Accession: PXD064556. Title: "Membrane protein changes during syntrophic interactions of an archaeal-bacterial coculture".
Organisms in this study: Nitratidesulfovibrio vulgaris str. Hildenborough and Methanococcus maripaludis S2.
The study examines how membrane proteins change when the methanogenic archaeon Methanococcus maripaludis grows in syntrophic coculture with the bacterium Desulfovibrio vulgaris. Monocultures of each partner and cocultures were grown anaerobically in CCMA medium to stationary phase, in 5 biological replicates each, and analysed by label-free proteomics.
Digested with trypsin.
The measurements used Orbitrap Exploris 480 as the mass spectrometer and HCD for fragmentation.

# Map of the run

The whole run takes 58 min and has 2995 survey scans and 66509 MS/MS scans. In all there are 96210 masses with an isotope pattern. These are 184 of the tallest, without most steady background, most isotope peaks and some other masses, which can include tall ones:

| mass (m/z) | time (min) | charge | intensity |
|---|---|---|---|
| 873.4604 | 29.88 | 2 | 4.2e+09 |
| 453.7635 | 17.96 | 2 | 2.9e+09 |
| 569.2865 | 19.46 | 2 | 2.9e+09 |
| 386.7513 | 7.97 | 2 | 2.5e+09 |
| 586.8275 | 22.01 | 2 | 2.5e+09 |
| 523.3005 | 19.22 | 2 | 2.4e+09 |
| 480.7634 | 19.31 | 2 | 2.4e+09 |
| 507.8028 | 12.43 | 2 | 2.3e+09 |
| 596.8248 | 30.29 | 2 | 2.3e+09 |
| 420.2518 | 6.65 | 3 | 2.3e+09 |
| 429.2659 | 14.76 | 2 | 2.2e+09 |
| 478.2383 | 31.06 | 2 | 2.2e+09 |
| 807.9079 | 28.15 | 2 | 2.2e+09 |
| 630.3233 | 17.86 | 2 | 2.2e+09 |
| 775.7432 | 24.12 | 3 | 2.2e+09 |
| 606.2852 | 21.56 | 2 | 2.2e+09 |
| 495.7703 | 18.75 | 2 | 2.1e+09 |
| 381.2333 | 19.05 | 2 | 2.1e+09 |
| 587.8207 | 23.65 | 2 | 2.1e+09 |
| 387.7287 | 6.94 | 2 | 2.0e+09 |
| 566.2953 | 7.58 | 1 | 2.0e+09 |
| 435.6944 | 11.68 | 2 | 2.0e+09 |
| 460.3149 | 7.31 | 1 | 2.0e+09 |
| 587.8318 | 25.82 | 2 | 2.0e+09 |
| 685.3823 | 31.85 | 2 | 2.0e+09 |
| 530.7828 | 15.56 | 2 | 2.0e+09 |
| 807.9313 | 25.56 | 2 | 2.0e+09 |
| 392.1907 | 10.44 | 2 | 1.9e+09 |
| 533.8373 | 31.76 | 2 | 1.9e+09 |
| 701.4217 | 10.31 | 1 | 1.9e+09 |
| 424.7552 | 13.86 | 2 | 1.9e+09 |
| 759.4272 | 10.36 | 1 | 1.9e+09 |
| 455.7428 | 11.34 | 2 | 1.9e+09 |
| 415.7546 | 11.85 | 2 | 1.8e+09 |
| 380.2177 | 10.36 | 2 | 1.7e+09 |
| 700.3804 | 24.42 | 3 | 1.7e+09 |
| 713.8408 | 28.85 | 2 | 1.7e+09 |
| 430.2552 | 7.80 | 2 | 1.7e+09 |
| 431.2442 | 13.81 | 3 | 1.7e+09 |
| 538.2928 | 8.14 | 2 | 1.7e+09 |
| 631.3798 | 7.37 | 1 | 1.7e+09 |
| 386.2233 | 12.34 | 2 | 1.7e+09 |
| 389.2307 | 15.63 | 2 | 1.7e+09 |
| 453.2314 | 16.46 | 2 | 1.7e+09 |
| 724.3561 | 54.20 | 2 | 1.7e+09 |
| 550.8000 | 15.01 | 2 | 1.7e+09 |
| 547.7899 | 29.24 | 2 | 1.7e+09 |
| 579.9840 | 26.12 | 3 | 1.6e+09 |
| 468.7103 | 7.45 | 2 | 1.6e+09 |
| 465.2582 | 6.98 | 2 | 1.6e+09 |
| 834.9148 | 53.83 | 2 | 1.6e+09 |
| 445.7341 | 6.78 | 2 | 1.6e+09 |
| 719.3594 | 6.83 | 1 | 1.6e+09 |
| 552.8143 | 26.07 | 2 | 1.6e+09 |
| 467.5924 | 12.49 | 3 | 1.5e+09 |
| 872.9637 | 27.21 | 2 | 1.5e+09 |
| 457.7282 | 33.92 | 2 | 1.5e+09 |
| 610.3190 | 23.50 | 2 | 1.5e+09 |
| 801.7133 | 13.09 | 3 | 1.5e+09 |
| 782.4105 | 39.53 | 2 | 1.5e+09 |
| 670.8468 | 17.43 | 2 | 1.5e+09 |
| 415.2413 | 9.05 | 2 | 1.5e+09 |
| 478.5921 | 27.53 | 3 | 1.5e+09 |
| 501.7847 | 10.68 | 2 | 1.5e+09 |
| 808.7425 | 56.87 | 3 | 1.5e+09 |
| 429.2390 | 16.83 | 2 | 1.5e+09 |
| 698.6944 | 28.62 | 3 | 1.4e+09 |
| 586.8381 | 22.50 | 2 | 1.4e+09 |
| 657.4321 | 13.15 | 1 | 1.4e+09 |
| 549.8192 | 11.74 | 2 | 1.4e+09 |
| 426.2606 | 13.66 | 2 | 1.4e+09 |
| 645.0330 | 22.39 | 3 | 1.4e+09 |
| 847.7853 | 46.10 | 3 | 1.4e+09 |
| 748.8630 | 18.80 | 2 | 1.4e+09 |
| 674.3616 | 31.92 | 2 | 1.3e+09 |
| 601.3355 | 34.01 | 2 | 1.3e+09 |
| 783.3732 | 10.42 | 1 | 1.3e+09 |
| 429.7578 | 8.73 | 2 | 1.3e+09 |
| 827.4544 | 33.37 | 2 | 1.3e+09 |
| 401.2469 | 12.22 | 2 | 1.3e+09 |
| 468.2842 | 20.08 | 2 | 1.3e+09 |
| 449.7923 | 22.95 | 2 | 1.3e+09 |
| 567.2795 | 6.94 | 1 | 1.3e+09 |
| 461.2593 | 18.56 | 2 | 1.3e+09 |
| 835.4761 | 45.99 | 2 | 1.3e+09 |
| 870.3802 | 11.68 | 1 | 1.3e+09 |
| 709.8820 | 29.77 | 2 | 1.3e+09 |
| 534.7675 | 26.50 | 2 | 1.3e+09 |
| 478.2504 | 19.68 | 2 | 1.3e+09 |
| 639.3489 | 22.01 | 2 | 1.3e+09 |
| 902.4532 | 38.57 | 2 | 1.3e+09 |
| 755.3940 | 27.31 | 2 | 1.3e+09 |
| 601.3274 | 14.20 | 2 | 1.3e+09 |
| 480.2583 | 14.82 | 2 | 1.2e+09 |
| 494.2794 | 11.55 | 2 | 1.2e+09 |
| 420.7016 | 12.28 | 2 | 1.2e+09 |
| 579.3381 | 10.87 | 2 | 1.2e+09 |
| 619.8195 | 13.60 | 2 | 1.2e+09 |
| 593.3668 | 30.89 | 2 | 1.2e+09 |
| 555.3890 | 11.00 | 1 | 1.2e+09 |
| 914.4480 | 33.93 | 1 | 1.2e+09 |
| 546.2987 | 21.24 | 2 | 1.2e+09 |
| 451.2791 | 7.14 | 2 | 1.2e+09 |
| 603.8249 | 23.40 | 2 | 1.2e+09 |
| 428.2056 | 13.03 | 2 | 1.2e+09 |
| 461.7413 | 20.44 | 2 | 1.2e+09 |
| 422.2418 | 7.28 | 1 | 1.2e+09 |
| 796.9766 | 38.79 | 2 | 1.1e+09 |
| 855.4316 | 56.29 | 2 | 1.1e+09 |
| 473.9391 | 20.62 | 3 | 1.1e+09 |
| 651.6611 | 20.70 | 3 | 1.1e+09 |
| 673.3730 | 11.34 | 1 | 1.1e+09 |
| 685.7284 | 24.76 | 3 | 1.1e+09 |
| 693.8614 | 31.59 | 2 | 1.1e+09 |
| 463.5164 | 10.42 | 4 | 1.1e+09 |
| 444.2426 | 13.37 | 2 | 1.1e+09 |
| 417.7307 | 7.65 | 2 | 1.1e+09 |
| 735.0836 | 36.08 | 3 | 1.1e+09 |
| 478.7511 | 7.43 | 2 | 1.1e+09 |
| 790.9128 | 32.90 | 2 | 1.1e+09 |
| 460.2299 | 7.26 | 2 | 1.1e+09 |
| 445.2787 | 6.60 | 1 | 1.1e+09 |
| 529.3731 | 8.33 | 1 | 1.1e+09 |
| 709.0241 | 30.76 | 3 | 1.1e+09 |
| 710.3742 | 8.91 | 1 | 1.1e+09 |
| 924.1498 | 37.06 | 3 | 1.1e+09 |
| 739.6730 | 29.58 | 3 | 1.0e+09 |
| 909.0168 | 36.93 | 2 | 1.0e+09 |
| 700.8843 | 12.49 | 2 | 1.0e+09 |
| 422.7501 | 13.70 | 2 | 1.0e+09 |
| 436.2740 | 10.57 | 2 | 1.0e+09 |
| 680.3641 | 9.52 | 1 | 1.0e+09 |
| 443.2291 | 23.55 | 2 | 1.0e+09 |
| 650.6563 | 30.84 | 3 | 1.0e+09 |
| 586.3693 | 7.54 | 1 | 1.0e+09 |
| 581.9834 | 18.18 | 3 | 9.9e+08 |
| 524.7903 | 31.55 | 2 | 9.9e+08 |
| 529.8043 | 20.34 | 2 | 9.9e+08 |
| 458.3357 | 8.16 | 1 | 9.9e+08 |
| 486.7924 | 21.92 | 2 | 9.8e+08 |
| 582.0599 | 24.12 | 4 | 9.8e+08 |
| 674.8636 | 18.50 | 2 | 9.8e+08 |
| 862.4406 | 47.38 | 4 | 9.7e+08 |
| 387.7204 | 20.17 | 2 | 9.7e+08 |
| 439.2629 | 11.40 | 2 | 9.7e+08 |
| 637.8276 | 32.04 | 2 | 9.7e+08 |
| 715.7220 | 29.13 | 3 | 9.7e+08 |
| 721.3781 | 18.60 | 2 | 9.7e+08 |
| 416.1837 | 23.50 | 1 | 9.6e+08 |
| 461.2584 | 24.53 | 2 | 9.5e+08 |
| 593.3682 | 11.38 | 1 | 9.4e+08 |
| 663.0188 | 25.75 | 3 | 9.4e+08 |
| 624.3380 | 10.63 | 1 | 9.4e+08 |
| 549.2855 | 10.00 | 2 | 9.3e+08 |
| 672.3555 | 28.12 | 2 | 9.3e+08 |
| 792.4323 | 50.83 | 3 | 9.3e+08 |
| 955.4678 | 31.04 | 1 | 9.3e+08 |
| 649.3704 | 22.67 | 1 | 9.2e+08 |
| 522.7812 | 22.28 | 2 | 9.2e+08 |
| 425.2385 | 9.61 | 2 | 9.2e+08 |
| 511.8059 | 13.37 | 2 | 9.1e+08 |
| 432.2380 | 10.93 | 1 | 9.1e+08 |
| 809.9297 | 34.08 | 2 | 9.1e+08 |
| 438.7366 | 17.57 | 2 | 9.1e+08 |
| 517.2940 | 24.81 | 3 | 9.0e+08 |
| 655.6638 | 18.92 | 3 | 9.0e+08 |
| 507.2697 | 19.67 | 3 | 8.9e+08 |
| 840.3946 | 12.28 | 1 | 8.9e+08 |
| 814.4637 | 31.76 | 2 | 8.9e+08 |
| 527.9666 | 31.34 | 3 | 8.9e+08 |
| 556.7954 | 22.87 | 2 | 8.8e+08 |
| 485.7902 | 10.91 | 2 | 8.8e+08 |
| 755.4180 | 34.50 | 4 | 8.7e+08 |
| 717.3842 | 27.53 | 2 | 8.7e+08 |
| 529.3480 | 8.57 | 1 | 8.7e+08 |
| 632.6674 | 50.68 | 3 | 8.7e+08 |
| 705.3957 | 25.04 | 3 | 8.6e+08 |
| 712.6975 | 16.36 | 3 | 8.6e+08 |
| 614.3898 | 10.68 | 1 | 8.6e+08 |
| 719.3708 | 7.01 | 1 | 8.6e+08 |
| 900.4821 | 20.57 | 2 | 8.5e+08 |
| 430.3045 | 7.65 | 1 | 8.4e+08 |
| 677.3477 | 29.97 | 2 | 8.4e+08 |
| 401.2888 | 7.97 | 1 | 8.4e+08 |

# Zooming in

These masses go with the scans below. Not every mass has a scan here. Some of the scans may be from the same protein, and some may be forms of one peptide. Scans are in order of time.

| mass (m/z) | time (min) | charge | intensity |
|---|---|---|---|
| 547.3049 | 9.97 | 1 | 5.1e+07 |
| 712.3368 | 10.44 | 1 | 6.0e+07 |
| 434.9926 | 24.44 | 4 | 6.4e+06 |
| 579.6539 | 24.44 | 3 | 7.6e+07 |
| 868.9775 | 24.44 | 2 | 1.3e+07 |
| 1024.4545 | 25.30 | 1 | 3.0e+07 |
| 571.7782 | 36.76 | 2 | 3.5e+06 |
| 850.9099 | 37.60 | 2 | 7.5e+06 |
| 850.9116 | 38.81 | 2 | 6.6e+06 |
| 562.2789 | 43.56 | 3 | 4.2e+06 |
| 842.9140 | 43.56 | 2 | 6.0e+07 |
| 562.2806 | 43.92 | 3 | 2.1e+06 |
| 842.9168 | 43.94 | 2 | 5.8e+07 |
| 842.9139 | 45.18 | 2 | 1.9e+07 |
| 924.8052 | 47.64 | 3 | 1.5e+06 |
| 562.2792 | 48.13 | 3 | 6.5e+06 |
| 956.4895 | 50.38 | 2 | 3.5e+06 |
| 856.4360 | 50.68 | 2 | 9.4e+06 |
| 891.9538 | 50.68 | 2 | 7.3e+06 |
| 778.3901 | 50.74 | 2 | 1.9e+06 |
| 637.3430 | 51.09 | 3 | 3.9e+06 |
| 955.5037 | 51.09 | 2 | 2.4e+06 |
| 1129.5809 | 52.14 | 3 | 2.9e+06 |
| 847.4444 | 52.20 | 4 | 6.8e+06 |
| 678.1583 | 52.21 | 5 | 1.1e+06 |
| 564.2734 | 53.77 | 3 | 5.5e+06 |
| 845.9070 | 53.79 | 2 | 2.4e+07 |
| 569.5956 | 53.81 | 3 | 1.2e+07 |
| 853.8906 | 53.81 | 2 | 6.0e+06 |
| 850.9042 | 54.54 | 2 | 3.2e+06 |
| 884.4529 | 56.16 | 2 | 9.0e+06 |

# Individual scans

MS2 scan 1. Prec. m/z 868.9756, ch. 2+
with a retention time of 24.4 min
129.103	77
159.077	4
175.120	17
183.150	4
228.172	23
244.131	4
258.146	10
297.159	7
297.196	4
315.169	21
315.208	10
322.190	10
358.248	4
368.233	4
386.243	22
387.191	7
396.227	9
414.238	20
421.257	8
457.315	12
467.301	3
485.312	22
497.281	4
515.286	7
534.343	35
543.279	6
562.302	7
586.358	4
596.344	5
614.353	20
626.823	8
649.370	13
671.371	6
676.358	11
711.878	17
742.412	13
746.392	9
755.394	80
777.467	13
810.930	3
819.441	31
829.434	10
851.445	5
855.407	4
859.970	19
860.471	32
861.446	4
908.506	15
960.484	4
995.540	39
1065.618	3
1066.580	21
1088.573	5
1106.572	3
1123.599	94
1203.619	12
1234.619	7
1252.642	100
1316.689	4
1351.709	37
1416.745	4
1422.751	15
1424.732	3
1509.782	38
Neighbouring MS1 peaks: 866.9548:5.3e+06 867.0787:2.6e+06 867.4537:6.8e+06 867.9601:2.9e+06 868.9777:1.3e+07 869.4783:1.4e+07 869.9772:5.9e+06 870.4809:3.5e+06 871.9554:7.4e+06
Annotated peaks: {"1252.642": "y11", "1123.599": "y10", "755.394": "y14++", "995.540": "y8", "1509.782": "y14", "1351.709": "y12", "534.343": "y4", "860.471": "parent-NH3++", "819.441": "y15++", "228.172": "b2", "386.243": "b4", "485.312": "b5", "1066.580": "y9", "614.353": "b6", "859.970": "parent-H2O++", "175.120": "y1", "711.878": "y13++", "1422.751": "y13", "908.506": "y7", "649.370": "y5", "777.467": "y6", "742.412": "b8", "457.315": "a5", "1203.619": "b12", "676.358": "y12++", "322.190": "y2", "315.208": "b3", "258.146": "SAV internal", "746.392": "y14-H2O++", "626.823": "y11++", "421.257": "y3", "387.191": "SAVE internal", "1234.619": "y11-H2O", "562.302": "y10++", "671.371": "b7", "1088.573": "b11", "596.344": "b6-H2O", "368.233": "b4-H2O", "244.131": "KD internal", "159.077": "SA internal", "960.484": "b10", "297.196": "b3-H2O", "586.358": "a6", "1316.689": "b13", "358.248": "a4", "1106.572": "y10-NH3", "810.930": "y15-NH3++", "467.301": "b5-H2O"}
Interpretation: VKSAVEGASMKDLVFR
Confidence: very strong, 99%

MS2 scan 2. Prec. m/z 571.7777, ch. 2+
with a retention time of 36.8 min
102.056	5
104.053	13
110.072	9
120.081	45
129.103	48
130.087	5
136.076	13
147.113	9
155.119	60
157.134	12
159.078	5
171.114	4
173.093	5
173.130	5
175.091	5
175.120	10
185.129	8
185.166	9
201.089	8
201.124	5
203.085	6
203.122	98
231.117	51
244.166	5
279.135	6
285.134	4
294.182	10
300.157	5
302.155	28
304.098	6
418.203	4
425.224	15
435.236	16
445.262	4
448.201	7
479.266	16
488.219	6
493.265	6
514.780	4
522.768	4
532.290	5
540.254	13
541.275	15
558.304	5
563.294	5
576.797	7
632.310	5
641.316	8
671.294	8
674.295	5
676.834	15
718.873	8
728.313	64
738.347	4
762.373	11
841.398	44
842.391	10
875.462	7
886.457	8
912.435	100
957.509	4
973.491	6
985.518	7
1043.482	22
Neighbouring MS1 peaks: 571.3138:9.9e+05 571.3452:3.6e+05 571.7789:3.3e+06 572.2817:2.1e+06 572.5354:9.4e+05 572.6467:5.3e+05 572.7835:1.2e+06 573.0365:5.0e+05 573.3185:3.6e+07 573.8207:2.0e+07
Annotated peaks: {"912.435": "y8", "203.122": "a2", "728.313": "y6", "231.117": "b2", "129.103": "y1-H2O", "120.081": "immonium F", "841.398": "y7", "302.155": "b3", "1043.482": "y9", "425.224": "y3", "540.254": "y4", "104.053": "immonium M", "157.134": "AL-CO internal", "294.182": "y2", "147.113": "y1", "185.129": "AL internal", "671.294": "y5", "304.098": "GMD internal", "203.085": "MA internal", "175.091": "MA-CO internal", "130.087": "y1-NH3", "171.114": "LG internal"}
Interpretation: VMALGMDMFK
Confidence: very strong, 99%

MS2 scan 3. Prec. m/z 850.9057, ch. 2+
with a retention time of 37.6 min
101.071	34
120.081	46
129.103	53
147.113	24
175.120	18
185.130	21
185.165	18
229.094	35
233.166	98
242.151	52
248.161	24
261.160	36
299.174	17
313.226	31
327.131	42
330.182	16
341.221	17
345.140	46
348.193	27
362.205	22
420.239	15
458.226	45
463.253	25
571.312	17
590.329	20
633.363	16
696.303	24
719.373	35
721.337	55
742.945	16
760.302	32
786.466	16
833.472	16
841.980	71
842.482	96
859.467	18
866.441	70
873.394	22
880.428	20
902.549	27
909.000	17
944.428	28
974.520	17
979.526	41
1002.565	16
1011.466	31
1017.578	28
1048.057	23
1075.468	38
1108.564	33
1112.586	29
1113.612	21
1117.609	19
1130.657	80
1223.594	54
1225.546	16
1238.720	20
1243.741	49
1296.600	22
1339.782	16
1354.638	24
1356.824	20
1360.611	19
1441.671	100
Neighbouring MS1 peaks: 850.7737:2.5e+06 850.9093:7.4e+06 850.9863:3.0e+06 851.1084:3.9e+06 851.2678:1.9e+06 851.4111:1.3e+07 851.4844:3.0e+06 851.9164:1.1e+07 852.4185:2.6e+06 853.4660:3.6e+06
Annotated peaks: {"1441.671": "y13-H2O", "721.337": "y13-H2O++", "129.103": "y1-H2O", "242.151": "b3", "120.081": "immonium F", "1075.468": "y9", "760.302": "y6", "1011.466": "y9-CH4SO", "313.226": "a4", "944.428": "y8", "147.113": "y1", "696.303": "y6-CH4SO", "1296.600": "y12-CH4SO", "873.394": "y7", "185.130": "b2", "880.428": "y8-CH4SO", "1360.611": "y12", "299.174": "AGVA internal", "341.221": "b4"}
Interpretation: IAGVADVMALGM[Oxidation]DM[Oxidation]FK
Confidence: strong, 90%

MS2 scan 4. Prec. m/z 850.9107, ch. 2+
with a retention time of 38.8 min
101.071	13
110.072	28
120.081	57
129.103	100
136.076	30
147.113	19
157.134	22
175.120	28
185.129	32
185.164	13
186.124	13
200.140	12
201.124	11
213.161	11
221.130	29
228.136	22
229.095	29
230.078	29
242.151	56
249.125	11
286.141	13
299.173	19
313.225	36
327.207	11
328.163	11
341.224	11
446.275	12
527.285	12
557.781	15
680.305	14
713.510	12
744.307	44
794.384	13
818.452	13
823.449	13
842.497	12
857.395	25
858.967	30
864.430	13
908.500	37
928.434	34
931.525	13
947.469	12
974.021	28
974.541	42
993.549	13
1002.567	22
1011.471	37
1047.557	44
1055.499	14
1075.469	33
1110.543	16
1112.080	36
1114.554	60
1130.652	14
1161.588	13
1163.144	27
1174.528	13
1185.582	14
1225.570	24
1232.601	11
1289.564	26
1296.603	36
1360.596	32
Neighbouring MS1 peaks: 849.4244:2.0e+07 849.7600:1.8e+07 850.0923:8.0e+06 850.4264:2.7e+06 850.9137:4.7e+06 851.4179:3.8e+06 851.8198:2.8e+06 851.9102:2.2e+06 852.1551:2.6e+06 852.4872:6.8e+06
The same precursor as scan 3. A modification may sit on another residue here, which would move the fragments between the two sites. Shared peaks include that scan's b2, b3, b4, y1, y9 and y12.
Annotated peaks: {"129.103": "y1-H2O", "120.081": "immonium F", "242.151": "b3", "744.307": "y6", "1011.471": "y9-CH4SO", "313.225": "a4", "1296.603": "y12-CH4SO", "928.434": "y8", "1075.469": "y9", "185.129": "b2", "1360.596": "y12", "1289.564": "y11", "857.395": "y7", "1225.570": "y11-CH4SO", "157.134": "a2", "228.136": "AGV internal", "147.113": "y1", "299.173": "AGVA internal", "1110.543": "y10-CH4SO", "286.141": "VAD internal", "864.430": "y8-CH4SO", "1174.528": "y10", "527.285": "b6", "341.224": "b4"}
Interpretation: IAGVADVM[Oxidation]ALGMDM[Oxidation]FK
Confidence: weak, 60%
Competing matches: IAGVADVM[Oxidation]ALGM[Oxidation]DMFK - weak, 40%

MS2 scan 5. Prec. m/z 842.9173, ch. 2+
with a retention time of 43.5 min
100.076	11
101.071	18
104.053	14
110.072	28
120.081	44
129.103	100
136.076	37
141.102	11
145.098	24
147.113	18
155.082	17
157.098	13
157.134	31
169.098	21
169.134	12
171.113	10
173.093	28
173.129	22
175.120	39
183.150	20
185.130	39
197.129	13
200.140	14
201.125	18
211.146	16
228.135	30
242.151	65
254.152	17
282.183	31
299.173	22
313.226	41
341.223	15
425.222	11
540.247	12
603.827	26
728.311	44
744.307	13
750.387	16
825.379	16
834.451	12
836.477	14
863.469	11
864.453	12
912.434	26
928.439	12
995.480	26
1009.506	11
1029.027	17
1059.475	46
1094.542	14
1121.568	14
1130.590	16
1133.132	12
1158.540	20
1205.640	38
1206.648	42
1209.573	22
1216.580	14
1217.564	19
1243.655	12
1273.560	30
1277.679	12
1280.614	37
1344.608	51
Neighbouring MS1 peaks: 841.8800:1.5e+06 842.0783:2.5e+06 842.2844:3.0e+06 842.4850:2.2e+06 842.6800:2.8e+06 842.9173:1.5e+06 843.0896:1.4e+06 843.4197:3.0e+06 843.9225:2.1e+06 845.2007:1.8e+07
Compared with scan 3, this peptide measures about 15.98 Da lighter. Recurring here: scan 3's b2, b3, b4 and y1. Moved by the same mass: that scan's y9 to 1059.475, y12 to 1344.608.
Annotated peaks: {"129.103": "y1-H2O", "242.151": "b3", "1344.608": "y12", "1059.475": "y9", "728.311": "y6", "120.081": "immonium F", "313.226": "a4", "185.130": "b2", "1280.614": "y12-CH4SO", "157.134": "a2", "228.135": "AGV internal", "1273.560": "y11", "912.434": "y8", "1209.573": "y11-CH4SO", "299.173": "AGVA internal", "1158.540": "y10", "147.113": "y1", "341.223": "b4", "1094.542": "y10-CH4SO", "104.053": "immonium M", "540.247": "y4", "425.222": "y3"}
Interpretation: IAGVADVM[Oxidation]ALGMDMFK
Confidence: strong, 90%
Competing matches: IAGVADVMALGM[Oxidation]DMFK - very weak, 5%

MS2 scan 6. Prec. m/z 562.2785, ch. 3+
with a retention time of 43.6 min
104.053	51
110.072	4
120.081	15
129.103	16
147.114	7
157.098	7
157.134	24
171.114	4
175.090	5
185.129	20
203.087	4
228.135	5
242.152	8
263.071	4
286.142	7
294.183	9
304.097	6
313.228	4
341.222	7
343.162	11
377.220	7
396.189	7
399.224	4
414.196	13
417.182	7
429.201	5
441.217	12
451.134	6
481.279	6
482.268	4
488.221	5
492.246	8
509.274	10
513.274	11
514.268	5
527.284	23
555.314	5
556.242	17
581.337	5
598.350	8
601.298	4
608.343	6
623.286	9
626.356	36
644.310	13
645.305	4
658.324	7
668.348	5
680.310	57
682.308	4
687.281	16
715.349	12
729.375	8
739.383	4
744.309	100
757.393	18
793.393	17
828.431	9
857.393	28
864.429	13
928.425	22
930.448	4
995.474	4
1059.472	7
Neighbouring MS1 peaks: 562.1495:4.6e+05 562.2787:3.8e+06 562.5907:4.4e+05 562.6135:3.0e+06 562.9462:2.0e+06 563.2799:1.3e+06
Same neutral mass as scan 5, at another charge and at about the same time. A modification may sit on another residue here, which would move the fragments between the two sites. Recurring here: that scan's b2, b3, b4, y1 and y9.
Annotated peaks: {"744.309": "y6", "680.310": "y6-CH4SO", "104.053": "immonium M", "626.356": "b7", "857.393": "y7", "157.134": "a2", "527.284": "b6", "928.425": "y8", "185.129": "b2", "757.393": "b8", "556.242": "y4", "793.393": "y7-CH4SO", "687.281": "y5", "129.103": "y1-H2O", "120.081": "immonium F", "864.429": "y8-CH4SO", "441.217": "y3", "343.162": "GVAD internal", "509.274": "b6-H2O", "828.431": "b9", "623.286": "y5-CH4SO", "294.183": "y2", "242.152": "b3", "492.246": "y4-CH4SO", "417.182": "ADVM internal", "147.114": "y1", "157.098": "GV internal", "377.220": "y3-CH4SO", "341.222": "b4", "286.142": "VAD internal", "1059.472": "y9", "304.097": "GMD internal", "608.343": "b7-H2O", "451.134": "GMDM[Oxidation] internal", "175.090": "MA-CO internal", "228.135": "AGV internal", "429.201": "y7++", "995.474": "y9-CH4SO", "203.087": "MA internal", "171.114": "VA internal", "739.383": "b8-H2O", "263.071": "DM[Oxidation] internal"}
Interpretation: IAGVADVMALGMDM[Oxidation]FK
Confidence: very strong, 99%

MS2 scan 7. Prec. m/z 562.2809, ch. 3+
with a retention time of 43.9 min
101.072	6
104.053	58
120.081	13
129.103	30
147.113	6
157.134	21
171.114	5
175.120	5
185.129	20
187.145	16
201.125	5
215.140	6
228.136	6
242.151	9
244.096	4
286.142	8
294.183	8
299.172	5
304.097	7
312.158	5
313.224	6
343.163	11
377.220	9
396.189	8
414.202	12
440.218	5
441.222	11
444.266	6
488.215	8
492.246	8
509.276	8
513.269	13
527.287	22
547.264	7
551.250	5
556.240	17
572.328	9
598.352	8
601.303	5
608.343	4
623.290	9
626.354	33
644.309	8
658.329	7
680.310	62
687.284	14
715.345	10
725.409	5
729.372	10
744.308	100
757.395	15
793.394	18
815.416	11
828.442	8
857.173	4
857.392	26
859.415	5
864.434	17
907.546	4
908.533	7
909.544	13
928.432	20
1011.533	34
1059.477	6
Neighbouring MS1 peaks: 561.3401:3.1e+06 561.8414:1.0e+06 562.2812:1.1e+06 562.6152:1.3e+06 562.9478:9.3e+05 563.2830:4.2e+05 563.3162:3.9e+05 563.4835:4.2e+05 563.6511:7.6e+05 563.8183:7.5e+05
The same neutral mass as scan 5, at another charge and at about the same time. A modification may sit on another residue here, which would move the fragments between the two sites. Recurring here: that scan's b2, b3, y1 and y9.
Annotated peaks: {"744.308": "y6", "680.310": "y6-CH4SO", "104.053": "immonium M", "626.354": "b7", "129.103": "y1-H2O", "857.392": "y7", "527.287": "b6", "157.134": "a2", "928.432": "y8", "185.129": "b2", "793.394": "y7-CH4SO", "864.434": "y8-CH4SO", "556.240": "y4", "757.395": "b8", "687.284": "y5", "120.081": "immonium F", "343.163": "GVAD internal", "441.222": "y3", "242.151": "b3", "623.290": "y5-CH4SO", "377.220": "y3-CH4SO", "509.276": "b6-H2O", "492.246": "y4-CH4SO", "286.142": "VAD internal", "828.442": "b9", "294.183": "y2", "304.097": "GMD internal", "147.113": "y1", "228.136": "AGV internal", "1059.477": "y9", "299.172": "AGVA internal", "171.114": "VA internal", "608.343": "b7-H2O"}
Interpretation: IAGVADVMALGMDM[Oxidation]FK
Confidence: very strong, 98%

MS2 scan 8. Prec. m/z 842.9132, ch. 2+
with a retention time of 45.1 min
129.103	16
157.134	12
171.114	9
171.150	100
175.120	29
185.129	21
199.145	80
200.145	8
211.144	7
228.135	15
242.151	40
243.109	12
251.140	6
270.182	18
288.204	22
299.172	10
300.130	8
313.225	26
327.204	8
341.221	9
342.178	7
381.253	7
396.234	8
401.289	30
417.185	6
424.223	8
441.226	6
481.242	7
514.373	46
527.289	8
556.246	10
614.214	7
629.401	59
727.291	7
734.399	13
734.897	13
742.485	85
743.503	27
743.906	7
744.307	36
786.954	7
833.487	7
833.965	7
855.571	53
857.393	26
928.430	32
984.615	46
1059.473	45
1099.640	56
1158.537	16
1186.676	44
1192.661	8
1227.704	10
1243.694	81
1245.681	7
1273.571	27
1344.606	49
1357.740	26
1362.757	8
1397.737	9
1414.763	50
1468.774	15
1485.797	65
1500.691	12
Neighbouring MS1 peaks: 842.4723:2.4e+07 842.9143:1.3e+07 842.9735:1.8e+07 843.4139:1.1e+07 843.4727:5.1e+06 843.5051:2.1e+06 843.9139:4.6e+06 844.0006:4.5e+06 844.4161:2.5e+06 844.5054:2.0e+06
The same neutral mass as scan 6, at another charge, but 2 min later. Recurring here: scan 6's b3, b4, b6, y4, y6, y7, y8 and y9.
Annotated peaks: {"1344.606": "y12", "1059.473": "y9", "242.151": "b3", "744.307": "y6", "928.430": "y8", "1273.571": "y11", "313.225": "a4", "857.393": "y7", "185.129": "b2", "1158.537": "y10", "129.103": "y1-H2O", "228.135": "AGV internal", "157.134": "a2", "1500.691": "y14", "556.246": "y4", "299.172": "AGVA internal", "341.221": "b4", "527.289": "b6", "417.185": "ADVM internal"}
Interpretation: IAGVADVMALGMDM[Oxidation]FK
Confidence: strong, 95%
Probable second peptide in the scan: VVAGNGSDEIIDLLIR, 2+, precursor 842.47. Ions: y1 175.120, b2 199.145, b3 270.182, y2 288.204, b4 327.204, y3 401.289, y4 514.373, y5 629.401, y6 742.485, y7 855.571, y8 984.615, y9 1099.640, y10 1186.676, y11 1243.694, y12 1357.740, y13 1414.763, y14 1485.797

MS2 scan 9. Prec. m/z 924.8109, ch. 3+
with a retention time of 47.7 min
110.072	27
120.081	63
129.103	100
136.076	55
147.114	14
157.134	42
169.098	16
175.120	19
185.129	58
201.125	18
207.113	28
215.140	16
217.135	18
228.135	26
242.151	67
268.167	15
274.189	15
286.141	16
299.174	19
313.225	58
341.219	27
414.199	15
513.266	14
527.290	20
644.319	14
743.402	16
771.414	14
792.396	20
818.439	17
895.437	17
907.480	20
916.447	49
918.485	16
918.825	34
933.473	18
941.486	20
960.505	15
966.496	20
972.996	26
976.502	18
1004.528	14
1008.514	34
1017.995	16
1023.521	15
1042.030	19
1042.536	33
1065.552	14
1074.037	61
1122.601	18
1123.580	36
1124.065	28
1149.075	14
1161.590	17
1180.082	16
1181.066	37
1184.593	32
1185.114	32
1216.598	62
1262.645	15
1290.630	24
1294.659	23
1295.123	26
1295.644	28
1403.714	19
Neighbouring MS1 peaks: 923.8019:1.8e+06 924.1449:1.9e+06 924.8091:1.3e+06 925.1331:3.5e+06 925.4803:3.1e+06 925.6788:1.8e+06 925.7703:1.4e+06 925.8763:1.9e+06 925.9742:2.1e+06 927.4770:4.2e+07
Compared with scan 3, this peptide measures about 1071.61 Da heavier. The peaks in common include that scan's b2, b3, b4 and y1.
Annotated peaks: {"129.103": "y1-H2O", "242.151": "b3", "120.081": "immonium F", "1216.598": "y23++", "1074.037": "y20++", "185.129": "b2", "313.225": "a4", "916.447": "y17++", "157.134": "a2", "1181.066": "y22++", "1123.580": "b22-H2O++", "1008.514": "y19++", "1042.536": "y20-CH4SO++ 13C", "1184.593": "y23-CH4SO++", "1124.065": "b22-NH3++", "341.219": "b4", "972.996": "y18++", "228.135": "AGV internal", "1294.659": "y25++", "527.290": "b6", "299.174": "AGVA internal", "1042.030": "y20-CH4SO++", "1122.601": "y11", "895.437": "y9", "286.141": "VAD internal", "1262.645": "y25-CH4SO++", "1023.521": "y10", "147.114": "y1", "1149.075": "y22-CH4SO++"}
Interpretation: IAGVADVMALGMDMFKVKSAVEGASM[Oxidation]K
Confidence: strong, 90%
Probable second peptide in the scan: IAYVLEEVDAEMQVLK, 2+, precursor 925.49. Ions: b7 818.439, y8 933.473, y10 1161.590, y11 1290.630, y12 1403.714

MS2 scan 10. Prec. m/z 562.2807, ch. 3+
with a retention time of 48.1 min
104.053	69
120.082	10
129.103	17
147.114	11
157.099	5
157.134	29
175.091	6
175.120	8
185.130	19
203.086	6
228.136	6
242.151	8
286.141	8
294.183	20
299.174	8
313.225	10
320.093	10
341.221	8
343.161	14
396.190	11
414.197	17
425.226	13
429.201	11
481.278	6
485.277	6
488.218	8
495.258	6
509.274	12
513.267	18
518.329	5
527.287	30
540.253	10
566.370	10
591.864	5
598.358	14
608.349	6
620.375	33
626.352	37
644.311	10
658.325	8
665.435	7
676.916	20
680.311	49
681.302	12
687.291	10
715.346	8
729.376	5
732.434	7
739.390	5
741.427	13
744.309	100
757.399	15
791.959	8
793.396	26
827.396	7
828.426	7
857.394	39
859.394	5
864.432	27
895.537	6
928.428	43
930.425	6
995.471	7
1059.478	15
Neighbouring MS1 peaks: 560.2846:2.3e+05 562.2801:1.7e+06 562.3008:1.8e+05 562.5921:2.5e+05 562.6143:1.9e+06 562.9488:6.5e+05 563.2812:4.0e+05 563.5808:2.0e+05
The same neutral mass as scan 5, at another charge, but 5 min later. A modification may sit on another residue here, which would move the fragments between the two sites. The peaks in common include that scan's b2, b3, b4, y1, y3, y4 and y9.
Annotated peaks: {"744.309": "y6", "104.053": "immonium M", "680.311": "y6-CH4SO", "928.428": "y8", "857.394": "y7", "626.352": "b7", "527.287": "b6", "157.134": "a2", "864.432": "y8-CH4SO", "793.396": "y7-CH4SO", "294.183": "y2", "185.130": "b2", "129.103": "y1-H2O", "757.399": "b8", "1059.478": "y9", "343.161": "GVAD internal", "598.358": "a7", "425.226": "y3", "509.274": "b6-H2O", "147.114": "y1", "429.201": "y7++", "320.093": "GM[Oxidation]D internal", "120.082": "immonium F", "313.225": "a4", "540.253": "y4", "687.291": "y5", "286.141": "VAD internal", "341.221": "b4", "242.151": "b3", "299.174": "AGVA internal", "995.471": "y9-CH4SO", "828.426": "b9", "203.086": "MA internal", "175.091": "MA-CO internal", "608.349": "b7-H2O", "228.136": "AGV internal", "157.099": "GV internal", "739.390": "b8-H2O"}
Interpretation: IAGVADVMALGM[Oxidation]DMFK
Confidence: very strong, 98%

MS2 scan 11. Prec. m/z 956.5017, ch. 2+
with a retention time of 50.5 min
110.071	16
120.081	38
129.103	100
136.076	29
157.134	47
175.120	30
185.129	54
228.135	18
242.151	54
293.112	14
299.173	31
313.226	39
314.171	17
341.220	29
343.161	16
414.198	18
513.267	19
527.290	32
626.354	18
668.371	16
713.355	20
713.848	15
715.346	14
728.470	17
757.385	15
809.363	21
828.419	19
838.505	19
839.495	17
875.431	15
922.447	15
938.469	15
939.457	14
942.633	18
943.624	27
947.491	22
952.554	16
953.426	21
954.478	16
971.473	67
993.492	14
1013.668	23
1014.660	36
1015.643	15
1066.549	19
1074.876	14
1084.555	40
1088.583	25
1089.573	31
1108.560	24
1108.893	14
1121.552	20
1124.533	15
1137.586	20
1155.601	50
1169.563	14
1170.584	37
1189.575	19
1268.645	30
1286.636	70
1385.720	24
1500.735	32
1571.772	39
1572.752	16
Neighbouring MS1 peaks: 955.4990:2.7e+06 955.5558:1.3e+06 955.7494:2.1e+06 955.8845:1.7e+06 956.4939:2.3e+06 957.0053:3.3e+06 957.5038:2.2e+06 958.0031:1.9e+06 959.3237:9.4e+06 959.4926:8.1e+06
Relative to scan 3, the neutral mass is about 211.19 Da heavier. Recurring here: that scan's b2, b3 and b4. Shifted by that mass: scan 3's y6 to 971.473 (y8 here), y8 to 1155.601 (y10 here), y9 to 1286.636 (y11 here), y12 to 1571.772 (y14 here).
Annotated peaks: {"129.103": "y1-H2O", "1286.636": "y11", "971.473": "y8", "185.129": "b2", "242.151": "b3", "1155.601": "y10", "157.134": "a2", "1084.555": "y9", "313.226": "a4", "1571.772": "y14", "120.081": "immonium F", "1500.735": "y13", "527.290": "b6", "299.173": "AGVA internal", "341.220": "b4", "947.491": "parent-H2O++", "1137.586": "y10-H2O", "1066.549": "y9-H2O", "626.354": "b7", "228.135": "AGV internal", "343.161": "GVAD internal"}
Interpretation: IAGVADVMALGMDM[Oxidation]FKVK
Confidence: strong, 95%
Competing matches: IAGVADVMALGM[Oxidation]DMFKVK - very weak, 5%

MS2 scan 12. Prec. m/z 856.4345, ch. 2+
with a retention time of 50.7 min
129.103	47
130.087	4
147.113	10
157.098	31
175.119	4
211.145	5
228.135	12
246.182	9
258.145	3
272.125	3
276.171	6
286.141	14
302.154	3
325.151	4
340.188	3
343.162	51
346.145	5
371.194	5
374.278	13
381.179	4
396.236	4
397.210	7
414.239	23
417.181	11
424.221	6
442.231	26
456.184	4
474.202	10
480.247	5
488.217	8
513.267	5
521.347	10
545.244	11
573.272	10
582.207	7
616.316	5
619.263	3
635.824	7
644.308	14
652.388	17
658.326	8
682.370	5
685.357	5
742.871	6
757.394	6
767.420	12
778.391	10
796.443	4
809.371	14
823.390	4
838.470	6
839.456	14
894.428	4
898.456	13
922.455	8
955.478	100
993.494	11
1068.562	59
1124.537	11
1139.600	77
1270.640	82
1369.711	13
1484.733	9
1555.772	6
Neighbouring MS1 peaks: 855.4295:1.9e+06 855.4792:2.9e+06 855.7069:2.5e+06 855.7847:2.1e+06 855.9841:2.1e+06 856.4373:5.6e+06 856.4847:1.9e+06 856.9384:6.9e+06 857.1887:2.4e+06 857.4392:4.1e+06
Annotated peaks: {"955.478": "y8", "1270.640": "y11", "1139.600": "y10", "1068.562": "y9", "343.162": "b4", "129.103": "a2", "157.098": "b2", "442.231": "b5", "414.239": "a5", "652.388": "y5", "286.141": "VAD internal", "644.308": "b7", "898.456": "y7", "374.278": "y3", "1369.711": "y12", "228.135": "b3", "767.420": "y6", "417.181": "ADVM internal", "521.347": "y4", "778.391": "y14++", "147.113": "y1", "573.272": "b6", "1484.733": "y13", "246.182": "y2", "635.824": "y11++", "1555.772": "y14", "424.221": "b5-H2O", "757.394": "b8", "742.871": "y13++", "276.171": "FK internal", "685.357": "y12++", "616.316": "a7", "346.145": "DVM internal", "325.151": "b4-H2O", "130.087": "y1-NH3", "302.154": "VMA internal"}
Interpretation: GVADVMALGMDMFKVK
Confidence: very strong, 99%

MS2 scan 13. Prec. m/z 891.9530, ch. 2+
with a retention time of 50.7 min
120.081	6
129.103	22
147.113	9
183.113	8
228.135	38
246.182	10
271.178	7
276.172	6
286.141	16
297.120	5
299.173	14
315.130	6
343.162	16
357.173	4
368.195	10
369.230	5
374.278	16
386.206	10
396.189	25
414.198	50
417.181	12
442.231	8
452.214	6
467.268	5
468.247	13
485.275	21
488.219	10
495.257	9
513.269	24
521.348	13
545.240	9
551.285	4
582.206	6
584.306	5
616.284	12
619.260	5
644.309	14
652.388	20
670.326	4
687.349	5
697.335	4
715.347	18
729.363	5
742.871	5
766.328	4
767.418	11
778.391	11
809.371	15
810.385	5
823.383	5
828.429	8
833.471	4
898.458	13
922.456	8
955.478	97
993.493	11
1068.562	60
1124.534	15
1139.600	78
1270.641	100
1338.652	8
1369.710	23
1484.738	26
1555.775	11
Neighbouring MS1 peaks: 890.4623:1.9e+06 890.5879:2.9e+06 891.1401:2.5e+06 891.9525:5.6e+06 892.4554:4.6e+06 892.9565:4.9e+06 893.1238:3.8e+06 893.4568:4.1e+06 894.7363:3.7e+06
Relative to scan 12, this peptide measures about 71.04 Da heavier. The two peak together, so the shorter may have broken off the longer in the ion source. Recurring here: that scan's y9, y10, y11, y12, y13, y13++, y14 and y14++. Shifted by that mass: scan 12's b2 to 228.135 (b3 here), b3 to 299.173 (b4 here), b4 to 414.198 (b5 here), b5 to 513.269 (b6 here), b6 to 644.309 (b7 here).
Annotated peaks: {"1270.641": "y11", "955.478": "y8", "1139.600": "y10", "1068.562": "y9", "414.198": "b5", "228.135": "b3", "1484.738": "y13", "396.189": "b5-H2O", "513.269": "b6", "1369.710": "y12", "129.103": "y1-H2O", "485.275": "a6", "652.388": "y5", "715.347": "b8", "286.141": "VAD internal", "374.278": "y3", "343.162": "GVAD internal", "644.309": "b7", "299.173": "b4", "898.458": "y7", "521.348": "y4", "417.181": "ADVM internal", "778.391": "y14++", "767.418": "y6", "1555.775": "y14", "246.182": "y2", "386.206": "a5", "147.113": "y1", "495.257": "b6-H2O", "828.429": "b9", "271.178": "a4", "276.172": "FK internal", "120.081": "immonium F", "742.871": "y13++", "687.349": "a8", "810.385": "b16-NH3++", "697.335": "b8-H2O"}
Interpretation: AGVADVMALGMDMFKVK
Confidence: very strong, 99%

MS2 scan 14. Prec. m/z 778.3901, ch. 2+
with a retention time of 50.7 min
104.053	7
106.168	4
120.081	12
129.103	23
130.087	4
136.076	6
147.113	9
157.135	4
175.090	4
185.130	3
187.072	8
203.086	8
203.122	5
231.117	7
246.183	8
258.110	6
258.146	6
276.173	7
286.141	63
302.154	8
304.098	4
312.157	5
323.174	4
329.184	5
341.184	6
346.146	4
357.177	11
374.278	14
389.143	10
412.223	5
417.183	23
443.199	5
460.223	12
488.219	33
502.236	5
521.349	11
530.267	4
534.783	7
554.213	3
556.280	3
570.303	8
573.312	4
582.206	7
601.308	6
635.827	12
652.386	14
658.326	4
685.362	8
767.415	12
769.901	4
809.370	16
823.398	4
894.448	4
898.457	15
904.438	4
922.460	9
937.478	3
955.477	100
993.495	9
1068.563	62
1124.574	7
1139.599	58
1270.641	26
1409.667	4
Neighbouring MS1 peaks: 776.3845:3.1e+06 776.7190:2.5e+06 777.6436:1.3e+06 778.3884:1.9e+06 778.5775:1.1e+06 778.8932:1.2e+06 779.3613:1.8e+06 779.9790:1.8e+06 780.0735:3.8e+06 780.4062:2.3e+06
Against scan 12, this peptide measures about 156.09 Da lighter. The peaks in common include scan 12's y6, y7, y8, y9, y10, y11, y11++ and y12++. Shifted by that mass: scan 12's b4 to 187.072 (b2 here), b5 to 286.141 (b3 here), b6 to 417.183 (b4 here), b7 to 488.219 (b5 here), b8 to 601.308 (b6 here).
Annotated peaks: {"955.477": "y8", "286.141": "b3", "1068.563": "y9", "1139.599": "y10", "488.219": "b5", "1270.641": "y11", "129.103": "y1-H2O", "417.183": "b4", "898.457": "y7", "652.386": "y5", "374.278": "y3", "120.081": "immonium F", "460.223": "a5", "635.827": "y11++", "767.415": "y6", "521.349": "y4", "147.113": "y1", "187.072": "b2", "302.154": "VMA internal", "203.086": "MA internal", "246.183": "y2", "570.303": "y10++", "685.362": "y12++", "534.783": "y9++", "231.117": "VM internal", "104.053": "immonium M", "276.173": "FK internal", "601.308": "b6", "258.146": "a3", "203.122": "VM-CO internal", "346.146": "DVM internal", "658.326": "b7", "157.135": "AL-CO internal", "1409.667": "b13", "130.087": "y1-NH3", "573.312": "a6", "175.090": "MA-CO internal", "304.098": "GMD internal", "185.130": "AL internal"}
Interpretation: ADVMALGMDMFKVK
Confidence: very strong, 99%

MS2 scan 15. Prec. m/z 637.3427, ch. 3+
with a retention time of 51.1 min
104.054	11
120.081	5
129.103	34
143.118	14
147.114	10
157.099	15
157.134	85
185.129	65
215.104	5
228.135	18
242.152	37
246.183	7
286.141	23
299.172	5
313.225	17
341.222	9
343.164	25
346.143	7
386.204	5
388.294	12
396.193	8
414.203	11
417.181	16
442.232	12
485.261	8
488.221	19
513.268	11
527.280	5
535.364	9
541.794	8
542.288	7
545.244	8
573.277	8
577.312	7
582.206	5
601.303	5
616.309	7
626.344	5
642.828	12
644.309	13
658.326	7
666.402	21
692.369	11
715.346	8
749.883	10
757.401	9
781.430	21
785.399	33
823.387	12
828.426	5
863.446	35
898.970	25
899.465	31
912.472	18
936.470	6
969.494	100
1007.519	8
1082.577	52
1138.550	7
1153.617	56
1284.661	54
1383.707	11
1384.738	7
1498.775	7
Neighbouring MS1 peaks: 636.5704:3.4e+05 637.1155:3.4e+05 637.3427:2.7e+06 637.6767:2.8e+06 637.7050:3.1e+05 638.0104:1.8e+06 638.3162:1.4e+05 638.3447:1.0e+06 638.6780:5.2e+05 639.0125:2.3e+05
Against scan 11, the neutral mass is about 1.98 Da lighter. Shared peaks include scan 11's b2, b3, b4 and b6. Shifted by that mass: that scan's y8 to 969.494, y9 to 1082.577, y10 to 1153.617, y11 to 1284.661.
Annotated peaks: {"969.494": "y8", "157.134": "a2", "185.129": "b2", "1153.617": "y10", "1284.661": "y11", "1082.577": "y9", "242.152": "b3", "863.446": "y16++", "129.103": "y1-H2O", "785.399": "y14++", "899.465": "y17++ 13C", "898.970": "y17++", "343.164": "GVAD internal", "286.141": "VAD internal", "666.402": "y5", "781.430": "y6", "912.472": "y7", "228.135": "AGV internal", "313.225": "a4", "417.181": "ADVM internal", "157.099": "GV internal", "388.294": "y3", "642.828": "y11++", "104.054": "immonium M", "692.369": "y12++", "147.114": "y1", "749.883": "y13++", "535.364": "y4", "757.401": "b8", "341.222": "b4", "541.794": "y9++", "346.143": "DVM internal", "246.183": "y2", "577.312": "y10++", "120.081": "immonium F", "299.172": "AGVA internal", "828.426": "b9", "527.280": "b6", "215.104": "DV internal"}
Interpretation: IAGVADVMALGMDMFK[Methyl]VK
Confidence: strong, 90%

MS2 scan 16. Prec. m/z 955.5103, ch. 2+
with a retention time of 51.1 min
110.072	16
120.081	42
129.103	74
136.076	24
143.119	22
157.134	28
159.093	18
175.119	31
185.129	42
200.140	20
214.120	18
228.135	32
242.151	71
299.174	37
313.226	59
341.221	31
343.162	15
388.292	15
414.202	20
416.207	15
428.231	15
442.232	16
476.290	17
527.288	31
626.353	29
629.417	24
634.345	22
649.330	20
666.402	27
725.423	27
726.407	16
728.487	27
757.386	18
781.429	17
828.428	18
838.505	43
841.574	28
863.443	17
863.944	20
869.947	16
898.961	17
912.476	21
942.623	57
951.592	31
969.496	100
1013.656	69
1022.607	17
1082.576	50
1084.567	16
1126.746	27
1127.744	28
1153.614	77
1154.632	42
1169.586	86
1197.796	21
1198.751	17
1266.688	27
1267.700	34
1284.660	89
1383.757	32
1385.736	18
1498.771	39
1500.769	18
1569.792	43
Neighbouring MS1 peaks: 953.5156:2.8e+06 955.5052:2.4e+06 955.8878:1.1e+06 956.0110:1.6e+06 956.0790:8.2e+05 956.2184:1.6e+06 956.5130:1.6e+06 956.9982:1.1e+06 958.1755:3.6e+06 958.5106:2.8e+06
The same neutral mass as scan 15, at another charge and at about the same time. Recurring here: scan 15's y6, y7, y8, y9, y10, y11, y16++ and y17++.
Annotated peaks: {"969.496": "y8", "1284.660": "y11", "1153.614": "y10", "129.103": "y1-H2O", "242.151": "b3", "313.226": "a4", "1082.576": "y9", "1569.792": "y14", "120.081": "immonium F", "185.129": "b2", "1498.771": "y13", "299.174": "AGVA internal", "228.135": "AGV internal", "527.288": "b6", "341.221": "b4", "626.353": "b7", "157.134": "a2", "666.402": "y5", "912.476": "y7", "863.944": "y16++ 13C", "828.428": "b9", "757.386": "b8", "781.429": "y6", "898.961": "y17++", "863.443": "y16++", "388.292": "y3", "343.162": "GVAD internal"}
Interpretation: IAGVADVMALGMDMFK[Methyl]VK
Confidence: strong, 85%

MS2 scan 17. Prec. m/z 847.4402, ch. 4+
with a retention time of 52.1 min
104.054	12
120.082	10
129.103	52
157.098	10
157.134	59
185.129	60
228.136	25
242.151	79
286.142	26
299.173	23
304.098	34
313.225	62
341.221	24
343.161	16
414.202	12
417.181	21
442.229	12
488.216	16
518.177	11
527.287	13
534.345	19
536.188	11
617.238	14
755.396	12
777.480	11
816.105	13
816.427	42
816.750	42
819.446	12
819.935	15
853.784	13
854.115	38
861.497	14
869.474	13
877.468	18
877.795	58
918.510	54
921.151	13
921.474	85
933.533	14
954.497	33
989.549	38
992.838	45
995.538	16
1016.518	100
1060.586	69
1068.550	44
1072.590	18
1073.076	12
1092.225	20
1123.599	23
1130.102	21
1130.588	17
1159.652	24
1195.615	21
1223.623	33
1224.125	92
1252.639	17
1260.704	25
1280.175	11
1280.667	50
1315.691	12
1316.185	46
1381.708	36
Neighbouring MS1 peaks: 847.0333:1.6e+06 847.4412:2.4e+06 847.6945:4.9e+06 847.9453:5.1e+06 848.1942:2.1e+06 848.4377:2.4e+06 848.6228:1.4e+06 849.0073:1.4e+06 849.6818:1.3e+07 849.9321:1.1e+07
Against scan 1, the neutral mass is about 1649.80 Da heavier. The peaks in common include scan 1's y4, y6, y8, y10, y11, y14++ and y15++.
Annotated peaks: {"1224.125": "y22++ 13C", "242.151": "b3", "313.225": "a4", "185.129": "b2", "157.134": "a2", "854.115": "y23+++ 13C", "1223.623": "y22++", "286.142": "VAD internal", "228.136": "AGV internal", "341.221": "b4", "299.173": "AGVA internal", "1123.599": "y10", "417.181": "ADVM internal", "534.345": "y4", "877.468": "y24+++", "1252.639": "y11", "995.538": "y8", "343.161": "GVAD internal", "921.151": "y25+++", "853.784": "y23+++", "527.287": "b6", "755.396": "y14++", "819.446": "y15++", "1315.691": "y24++", "104.054": "immonium M", "777.480": "y6", "1280.175": "y23++", "120.082": "immonium F"}
Interpretation: IAGVADVMALGMDMFKVKSAVEGASMKDLVFR
Confidence: strong, 90%
Probable second peptide in the scan: DMGMTVAAGMAIQVTAK, 2+, precursor 847.92. Ions: b3 304.098, b5 536.188, y8 861.497, y9 918.510, y10 989.549, y11 1060.586, y13 1260.704

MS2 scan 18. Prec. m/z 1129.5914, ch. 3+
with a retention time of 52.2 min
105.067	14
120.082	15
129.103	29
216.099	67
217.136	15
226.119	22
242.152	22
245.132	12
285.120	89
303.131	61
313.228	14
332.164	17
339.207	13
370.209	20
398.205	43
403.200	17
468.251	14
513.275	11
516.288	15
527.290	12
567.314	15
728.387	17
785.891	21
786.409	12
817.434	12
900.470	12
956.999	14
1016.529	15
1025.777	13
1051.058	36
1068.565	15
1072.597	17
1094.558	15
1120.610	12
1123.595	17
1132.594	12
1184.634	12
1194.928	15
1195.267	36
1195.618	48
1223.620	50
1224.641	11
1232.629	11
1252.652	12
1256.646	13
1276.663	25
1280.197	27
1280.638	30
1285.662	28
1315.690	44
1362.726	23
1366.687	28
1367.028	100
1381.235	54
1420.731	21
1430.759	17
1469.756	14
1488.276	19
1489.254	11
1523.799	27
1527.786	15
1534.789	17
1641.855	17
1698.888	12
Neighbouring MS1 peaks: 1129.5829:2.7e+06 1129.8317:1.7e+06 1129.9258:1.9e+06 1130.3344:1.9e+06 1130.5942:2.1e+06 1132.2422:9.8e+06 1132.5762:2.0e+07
Same neutral mass as scan 17, at another charge and at about the same time. Recurring here: that scan's b3, b6, y10, y11, y22++, y23++ and y24++.
Annotated peaks: {"1381.235": "y25++", "1223.620": "y22++", "1315.690": "y24++", "1280.197": "y23++", "1523.799": "y28++", "242.152": "b3", "1488.276": "y27++", "1430.759": "y26++", "1123.595": "y10", "120.082": "immonium F", "1132.594": "b22++", "527.290": "b6", "1252.652": "y11", "1120.610": "y20-H2O++"}
Interpretation: IAGVADVMALGMDMFKVKSAVEGASMKDLVFR
Confidence: weak, 60%

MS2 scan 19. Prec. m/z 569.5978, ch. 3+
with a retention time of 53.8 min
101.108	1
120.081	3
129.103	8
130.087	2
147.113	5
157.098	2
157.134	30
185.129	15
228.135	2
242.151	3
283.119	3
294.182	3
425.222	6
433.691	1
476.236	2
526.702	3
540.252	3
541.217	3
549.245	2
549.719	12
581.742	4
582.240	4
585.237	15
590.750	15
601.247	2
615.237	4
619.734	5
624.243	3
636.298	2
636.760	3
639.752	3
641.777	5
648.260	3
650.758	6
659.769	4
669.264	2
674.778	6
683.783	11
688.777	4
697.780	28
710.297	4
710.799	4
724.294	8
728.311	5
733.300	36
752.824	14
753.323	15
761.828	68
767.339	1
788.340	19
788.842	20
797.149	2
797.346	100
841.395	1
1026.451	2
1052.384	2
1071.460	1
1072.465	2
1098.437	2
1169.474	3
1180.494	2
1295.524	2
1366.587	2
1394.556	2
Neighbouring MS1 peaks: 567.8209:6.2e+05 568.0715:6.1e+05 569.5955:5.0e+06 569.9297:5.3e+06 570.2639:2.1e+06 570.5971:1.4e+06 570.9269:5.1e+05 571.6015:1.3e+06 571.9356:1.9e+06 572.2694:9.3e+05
Annotated peaks: no assignments
Interpretation: no reliable match

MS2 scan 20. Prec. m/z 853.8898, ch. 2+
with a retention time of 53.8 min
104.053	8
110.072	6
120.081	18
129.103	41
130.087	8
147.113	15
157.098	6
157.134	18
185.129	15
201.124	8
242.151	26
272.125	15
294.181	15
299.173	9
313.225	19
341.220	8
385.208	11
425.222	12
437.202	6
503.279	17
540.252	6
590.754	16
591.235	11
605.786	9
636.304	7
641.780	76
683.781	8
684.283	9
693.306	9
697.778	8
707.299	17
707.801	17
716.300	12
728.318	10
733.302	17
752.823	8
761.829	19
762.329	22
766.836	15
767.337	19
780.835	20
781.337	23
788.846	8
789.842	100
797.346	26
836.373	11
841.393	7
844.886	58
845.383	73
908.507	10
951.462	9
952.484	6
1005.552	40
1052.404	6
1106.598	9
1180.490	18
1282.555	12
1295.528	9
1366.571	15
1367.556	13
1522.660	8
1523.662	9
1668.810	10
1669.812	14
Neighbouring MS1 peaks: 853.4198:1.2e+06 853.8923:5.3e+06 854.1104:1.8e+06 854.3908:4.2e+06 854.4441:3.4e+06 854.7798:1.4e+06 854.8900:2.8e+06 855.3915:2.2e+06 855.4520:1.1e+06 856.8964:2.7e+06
Annotated peaks: no assignments
Interpretation: unassigned

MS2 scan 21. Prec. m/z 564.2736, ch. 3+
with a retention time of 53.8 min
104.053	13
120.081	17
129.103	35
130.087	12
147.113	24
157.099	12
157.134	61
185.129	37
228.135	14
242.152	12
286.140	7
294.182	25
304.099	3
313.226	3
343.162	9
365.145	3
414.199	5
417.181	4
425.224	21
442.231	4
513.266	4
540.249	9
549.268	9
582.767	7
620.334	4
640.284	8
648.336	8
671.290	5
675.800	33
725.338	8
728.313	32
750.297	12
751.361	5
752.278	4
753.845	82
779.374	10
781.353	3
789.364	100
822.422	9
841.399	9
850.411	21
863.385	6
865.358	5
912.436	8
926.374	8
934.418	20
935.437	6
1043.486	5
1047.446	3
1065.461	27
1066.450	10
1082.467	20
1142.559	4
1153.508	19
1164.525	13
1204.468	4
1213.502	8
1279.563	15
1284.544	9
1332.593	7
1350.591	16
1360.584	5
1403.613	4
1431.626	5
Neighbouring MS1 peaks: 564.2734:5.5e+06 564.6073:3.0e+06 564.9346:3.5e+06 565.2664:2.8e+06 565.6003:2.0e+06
Compared with scan 7, this peptide measures about 5.98 Da heavier. The peaks in common include that scan's b2, b3, y1 and y2.
Annotated peaks: {"789.364": "y15++", "753.845": "y14++", "157.134": "a2", "185.129": "b2", "129.103": "y1-H2O", "675.800": "y12++", "728.313": "y6", "294.182": "y2", "147.113": "y1", "850.411": "b9", "425.224": "y3", "120.081": "immonium F", "1350.591": "y12", "1279.563": "y11", "228.135": "AGV internal", "104.053": "immonium M", "157.099": "GV internal", "130.087": "y1-NH3", "242.152": "b3", "779.374": "b8", "822.422": "a9", "549.268": "b6", "841.399": "y7", "540.249": "y4", "725.338": "y13++", "648.336": "b7", "912.436": "y8", "640.284": "y11++", "1332.593": "y12-H2O", "1043.486": "y9", "671.290": "y5", "417.181": "LGMD internal", "1142.559": "y10", "365.145": "GVAD[Cation:Na] internal", "304.099": "GMD internal"}
Interpretation: IAGVADVMALGMDMFK + a sodium ion in place of a proton (+21.982 Da) (site open)
Confidence: strong, 90%

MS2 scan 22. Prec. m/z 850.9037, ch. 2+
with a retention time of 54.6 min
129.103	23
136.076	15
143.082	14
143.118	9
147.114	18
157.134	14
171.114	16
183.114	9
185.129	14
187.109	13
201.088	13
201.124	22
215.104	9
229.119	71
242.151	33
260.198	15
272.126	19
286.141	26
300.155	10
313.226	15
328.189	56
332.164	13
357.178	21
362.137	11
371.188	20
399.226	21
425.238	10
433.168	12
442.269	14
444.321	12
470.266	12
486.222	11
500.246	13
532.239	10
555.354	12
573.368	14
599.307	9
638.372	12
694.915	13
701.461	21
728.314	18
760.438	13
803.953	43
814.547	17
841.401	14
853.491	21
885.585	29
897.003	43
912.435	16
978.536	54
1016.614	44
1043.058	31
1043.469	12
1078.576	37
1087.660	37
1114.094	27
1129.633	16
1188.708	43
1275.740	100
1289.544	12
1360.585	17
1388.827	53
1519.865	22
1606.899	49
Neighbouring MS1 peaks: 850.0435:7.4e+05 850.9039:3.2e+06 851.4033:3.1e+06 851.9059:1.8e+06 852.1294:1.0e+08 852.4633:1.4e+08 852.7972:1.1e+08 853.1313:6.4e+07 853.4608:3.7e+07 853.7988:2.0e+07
Annotated peaks: {"242.151": "b3", "129.103": "y1-H2O", "147.114": "y1", "1360.585": "y12", "185.129": "b2", "157.134": "a2"}
Interpretation: IAGVADVM[Oxidation]ALGMDM[Oxidation]FK
Confidence: weak, 45%
Competing matches: IAGVADVM[Oxidation]ALGM[Oxidation]DMFK - very weak, 30%; IAGVADVMALGM[Oxidation]DM[Oxidation]FK - very weak, 10%

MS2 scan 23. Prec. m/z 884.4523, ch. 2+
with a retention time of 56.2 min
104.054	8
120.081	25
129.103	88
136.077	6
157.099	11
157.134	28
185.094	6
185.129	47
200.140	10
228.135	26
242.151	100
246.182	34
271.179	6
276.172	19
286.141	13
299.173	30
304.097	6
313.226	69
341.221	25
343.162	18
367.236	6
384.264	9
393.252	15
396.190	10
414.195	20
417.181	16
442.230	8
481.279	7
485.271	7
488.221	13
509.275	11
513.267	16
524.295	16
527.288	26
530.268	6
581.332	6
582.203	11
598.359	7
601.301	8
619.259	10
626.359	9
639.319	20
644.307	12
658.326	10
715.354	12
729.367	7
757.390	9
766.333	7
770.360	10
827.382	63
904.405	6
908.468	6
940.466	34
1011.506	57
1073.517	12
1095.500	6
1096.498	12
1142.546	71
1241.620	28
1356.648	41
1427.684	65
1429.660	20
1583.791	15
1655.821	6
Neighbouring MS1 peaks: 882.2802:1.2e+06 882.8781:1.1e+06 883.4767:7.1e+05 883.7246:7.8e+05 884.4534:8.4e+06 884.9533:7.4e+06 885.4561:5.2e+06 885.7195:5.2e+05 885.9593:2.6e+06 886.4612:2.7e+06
Against scan 17, the neutral mass is about 1618.84 Da lighter. Shared peaks include that scan's b2, b3, b4 and b6.
Annotated peaks: {"242.151": "b3", "129.103": "GV-CO internal", "1142.546": "y10", "313.226": "a4", "1427.684": "y13", "827.382": "y7", "1011.506": "y9", "185.129": "b2", "1356.648": "y12", "246.182": "y2", "940.466": "y8", "299.173": "AGVA internal", "157.134": "a2", "1241.620": "y11", "228.135": "AGV internal", "527.288": "b6", "120.081": "immonium F", "341.221": "b4", "639.319": "y5", "276.172": "FK internal", "343.162": "GVAD internal", "417.181": "ADVM internal", "524.295": "y4", "393.252": "y3", "1583.791": "y15", "286.141": "VAD internal", "157.099": "GV internal", "509.275": "b6-H2O", "770.360": "y6", "757.390": "b8", "626.359": "b7", "104.054": "immonium M", "598.359": "a7", "304.097": "GMD internal"}
Interpretation: IAGVADVMALGMDMFKV
Confidence: very strong, 99%

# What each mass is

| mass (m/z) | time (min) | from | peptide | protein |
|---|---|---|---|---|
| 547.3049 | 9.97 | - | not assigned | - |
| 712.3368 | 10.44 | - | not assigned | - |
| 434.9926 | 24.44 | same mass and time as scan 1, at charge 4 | VKSAVEGASMKDLVFR | ppaC |
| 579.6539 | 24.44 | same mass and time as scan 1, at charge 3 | VKSAVEGASMKDLVFR | ppaC |
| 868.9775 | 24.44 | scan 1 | VKSAVEGASMKDLVFR | ppaC |
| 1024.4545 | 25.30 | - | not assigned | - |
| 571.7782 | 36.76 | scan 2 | VMALGMDMFK | ppaC |
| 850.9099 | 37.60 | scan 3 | IAGVADVMALGM[Oxidation]DM[Oxidation]FK | ppaC |
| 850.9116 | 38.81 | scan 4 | IAGVADVM[Oxidation]ALGMDM[Oxidation]FK (site uncertain) | ppaC |
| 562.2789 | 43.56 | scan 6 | IAGVADVMALGMDM[Oxidation]FK | ppaC |
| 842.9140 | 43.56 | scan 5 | IAGVADVM[Oxidation]ALGMDMFK (site uncertain) | ppaC |
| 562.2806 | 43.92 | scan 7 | IAGVADVMALGMDM[Oxidation]FK | ppaC |
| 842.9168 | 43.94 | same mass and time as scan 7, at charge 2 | IAGVADVMALGMDM[Oxidation]FK | ppaC |
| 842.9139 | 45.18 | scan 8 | IAGVADVMALGMDM[Oxidation]FK | ppaC |
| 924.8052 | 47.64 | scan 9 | IAGVADVMALGMDMFKVKSAVEGASM[Oxidation]K | ppaC |
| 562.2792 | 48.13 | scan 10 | IAGVADVMALGM[Oxidation]DMFK | ppaC |
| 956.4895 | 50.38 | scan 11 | IAGVADVMALGMDM[Oxidation]FKVK (site uncertain) | ppaC |
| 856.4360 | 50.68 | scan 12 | GVADVMALGMDMFKVK | ppaC |
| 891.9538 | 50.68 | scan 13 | AGVADVMALGMDMFKVK | ppaC |
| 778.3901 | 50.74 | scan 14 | ADVMALGMDMFKVK | ppaC |
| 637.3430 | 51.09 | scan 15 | IAGVADVMALGMDMFK[Methyl]VK | ppaC |
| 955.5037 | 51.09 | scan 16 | IAGVADVMALGMDMFK[Methyl]VK | ppaC |
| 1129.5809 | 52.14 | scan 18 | IAGVADVMALGMDMFKVKSAVEGASMKDLVFR (uncertain) | ppaC, if the peptide is right |
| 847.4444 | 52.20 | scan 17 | IAGVADVMALGMDMFKVKSAVEGASMKDLVFR | ppaC |
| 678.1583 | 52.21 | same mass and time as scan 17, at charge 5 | IAGVADVMALGMDMFKVKSAVEGASMKDLVFR | ppaC |
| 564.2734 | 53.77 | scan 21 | IAGVADVMALGMDMFK and a sodium ion in place of a proton (+21.982 Da), position not fixed by the fragments | ppaC |
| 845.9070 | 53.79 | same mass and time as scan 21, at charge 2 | IAGVADVMALGMDMFK plus a sodium ion in place of a proton (+21.982 Da), site not determined | ppaC |
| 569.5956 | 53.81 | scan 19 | not assigned | - |
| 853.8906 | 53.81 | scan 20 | not assigned | - |
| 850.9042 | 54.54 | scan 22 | IAGVADVM[Oxidation]ALGMDM[Oxidation]FK (site uncertain) | ppaC |
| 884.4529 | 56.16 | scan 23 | IAGVADVMALGMDMFKV | ppaC |

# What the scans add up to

- Scans 1, 2, 3, 4, 5, 6, 7, 8, 9, 10, 11, 12, 13, 14, 15, 16, 17, 21, 22 and 23: 10 peptides of inorganic diphosphatase (ppaC, Q72BJ9, Nitratidesulfovibrio vulgaris). These scans cover residues 169-200 of its 306 residues. Scan 18 may belong here too.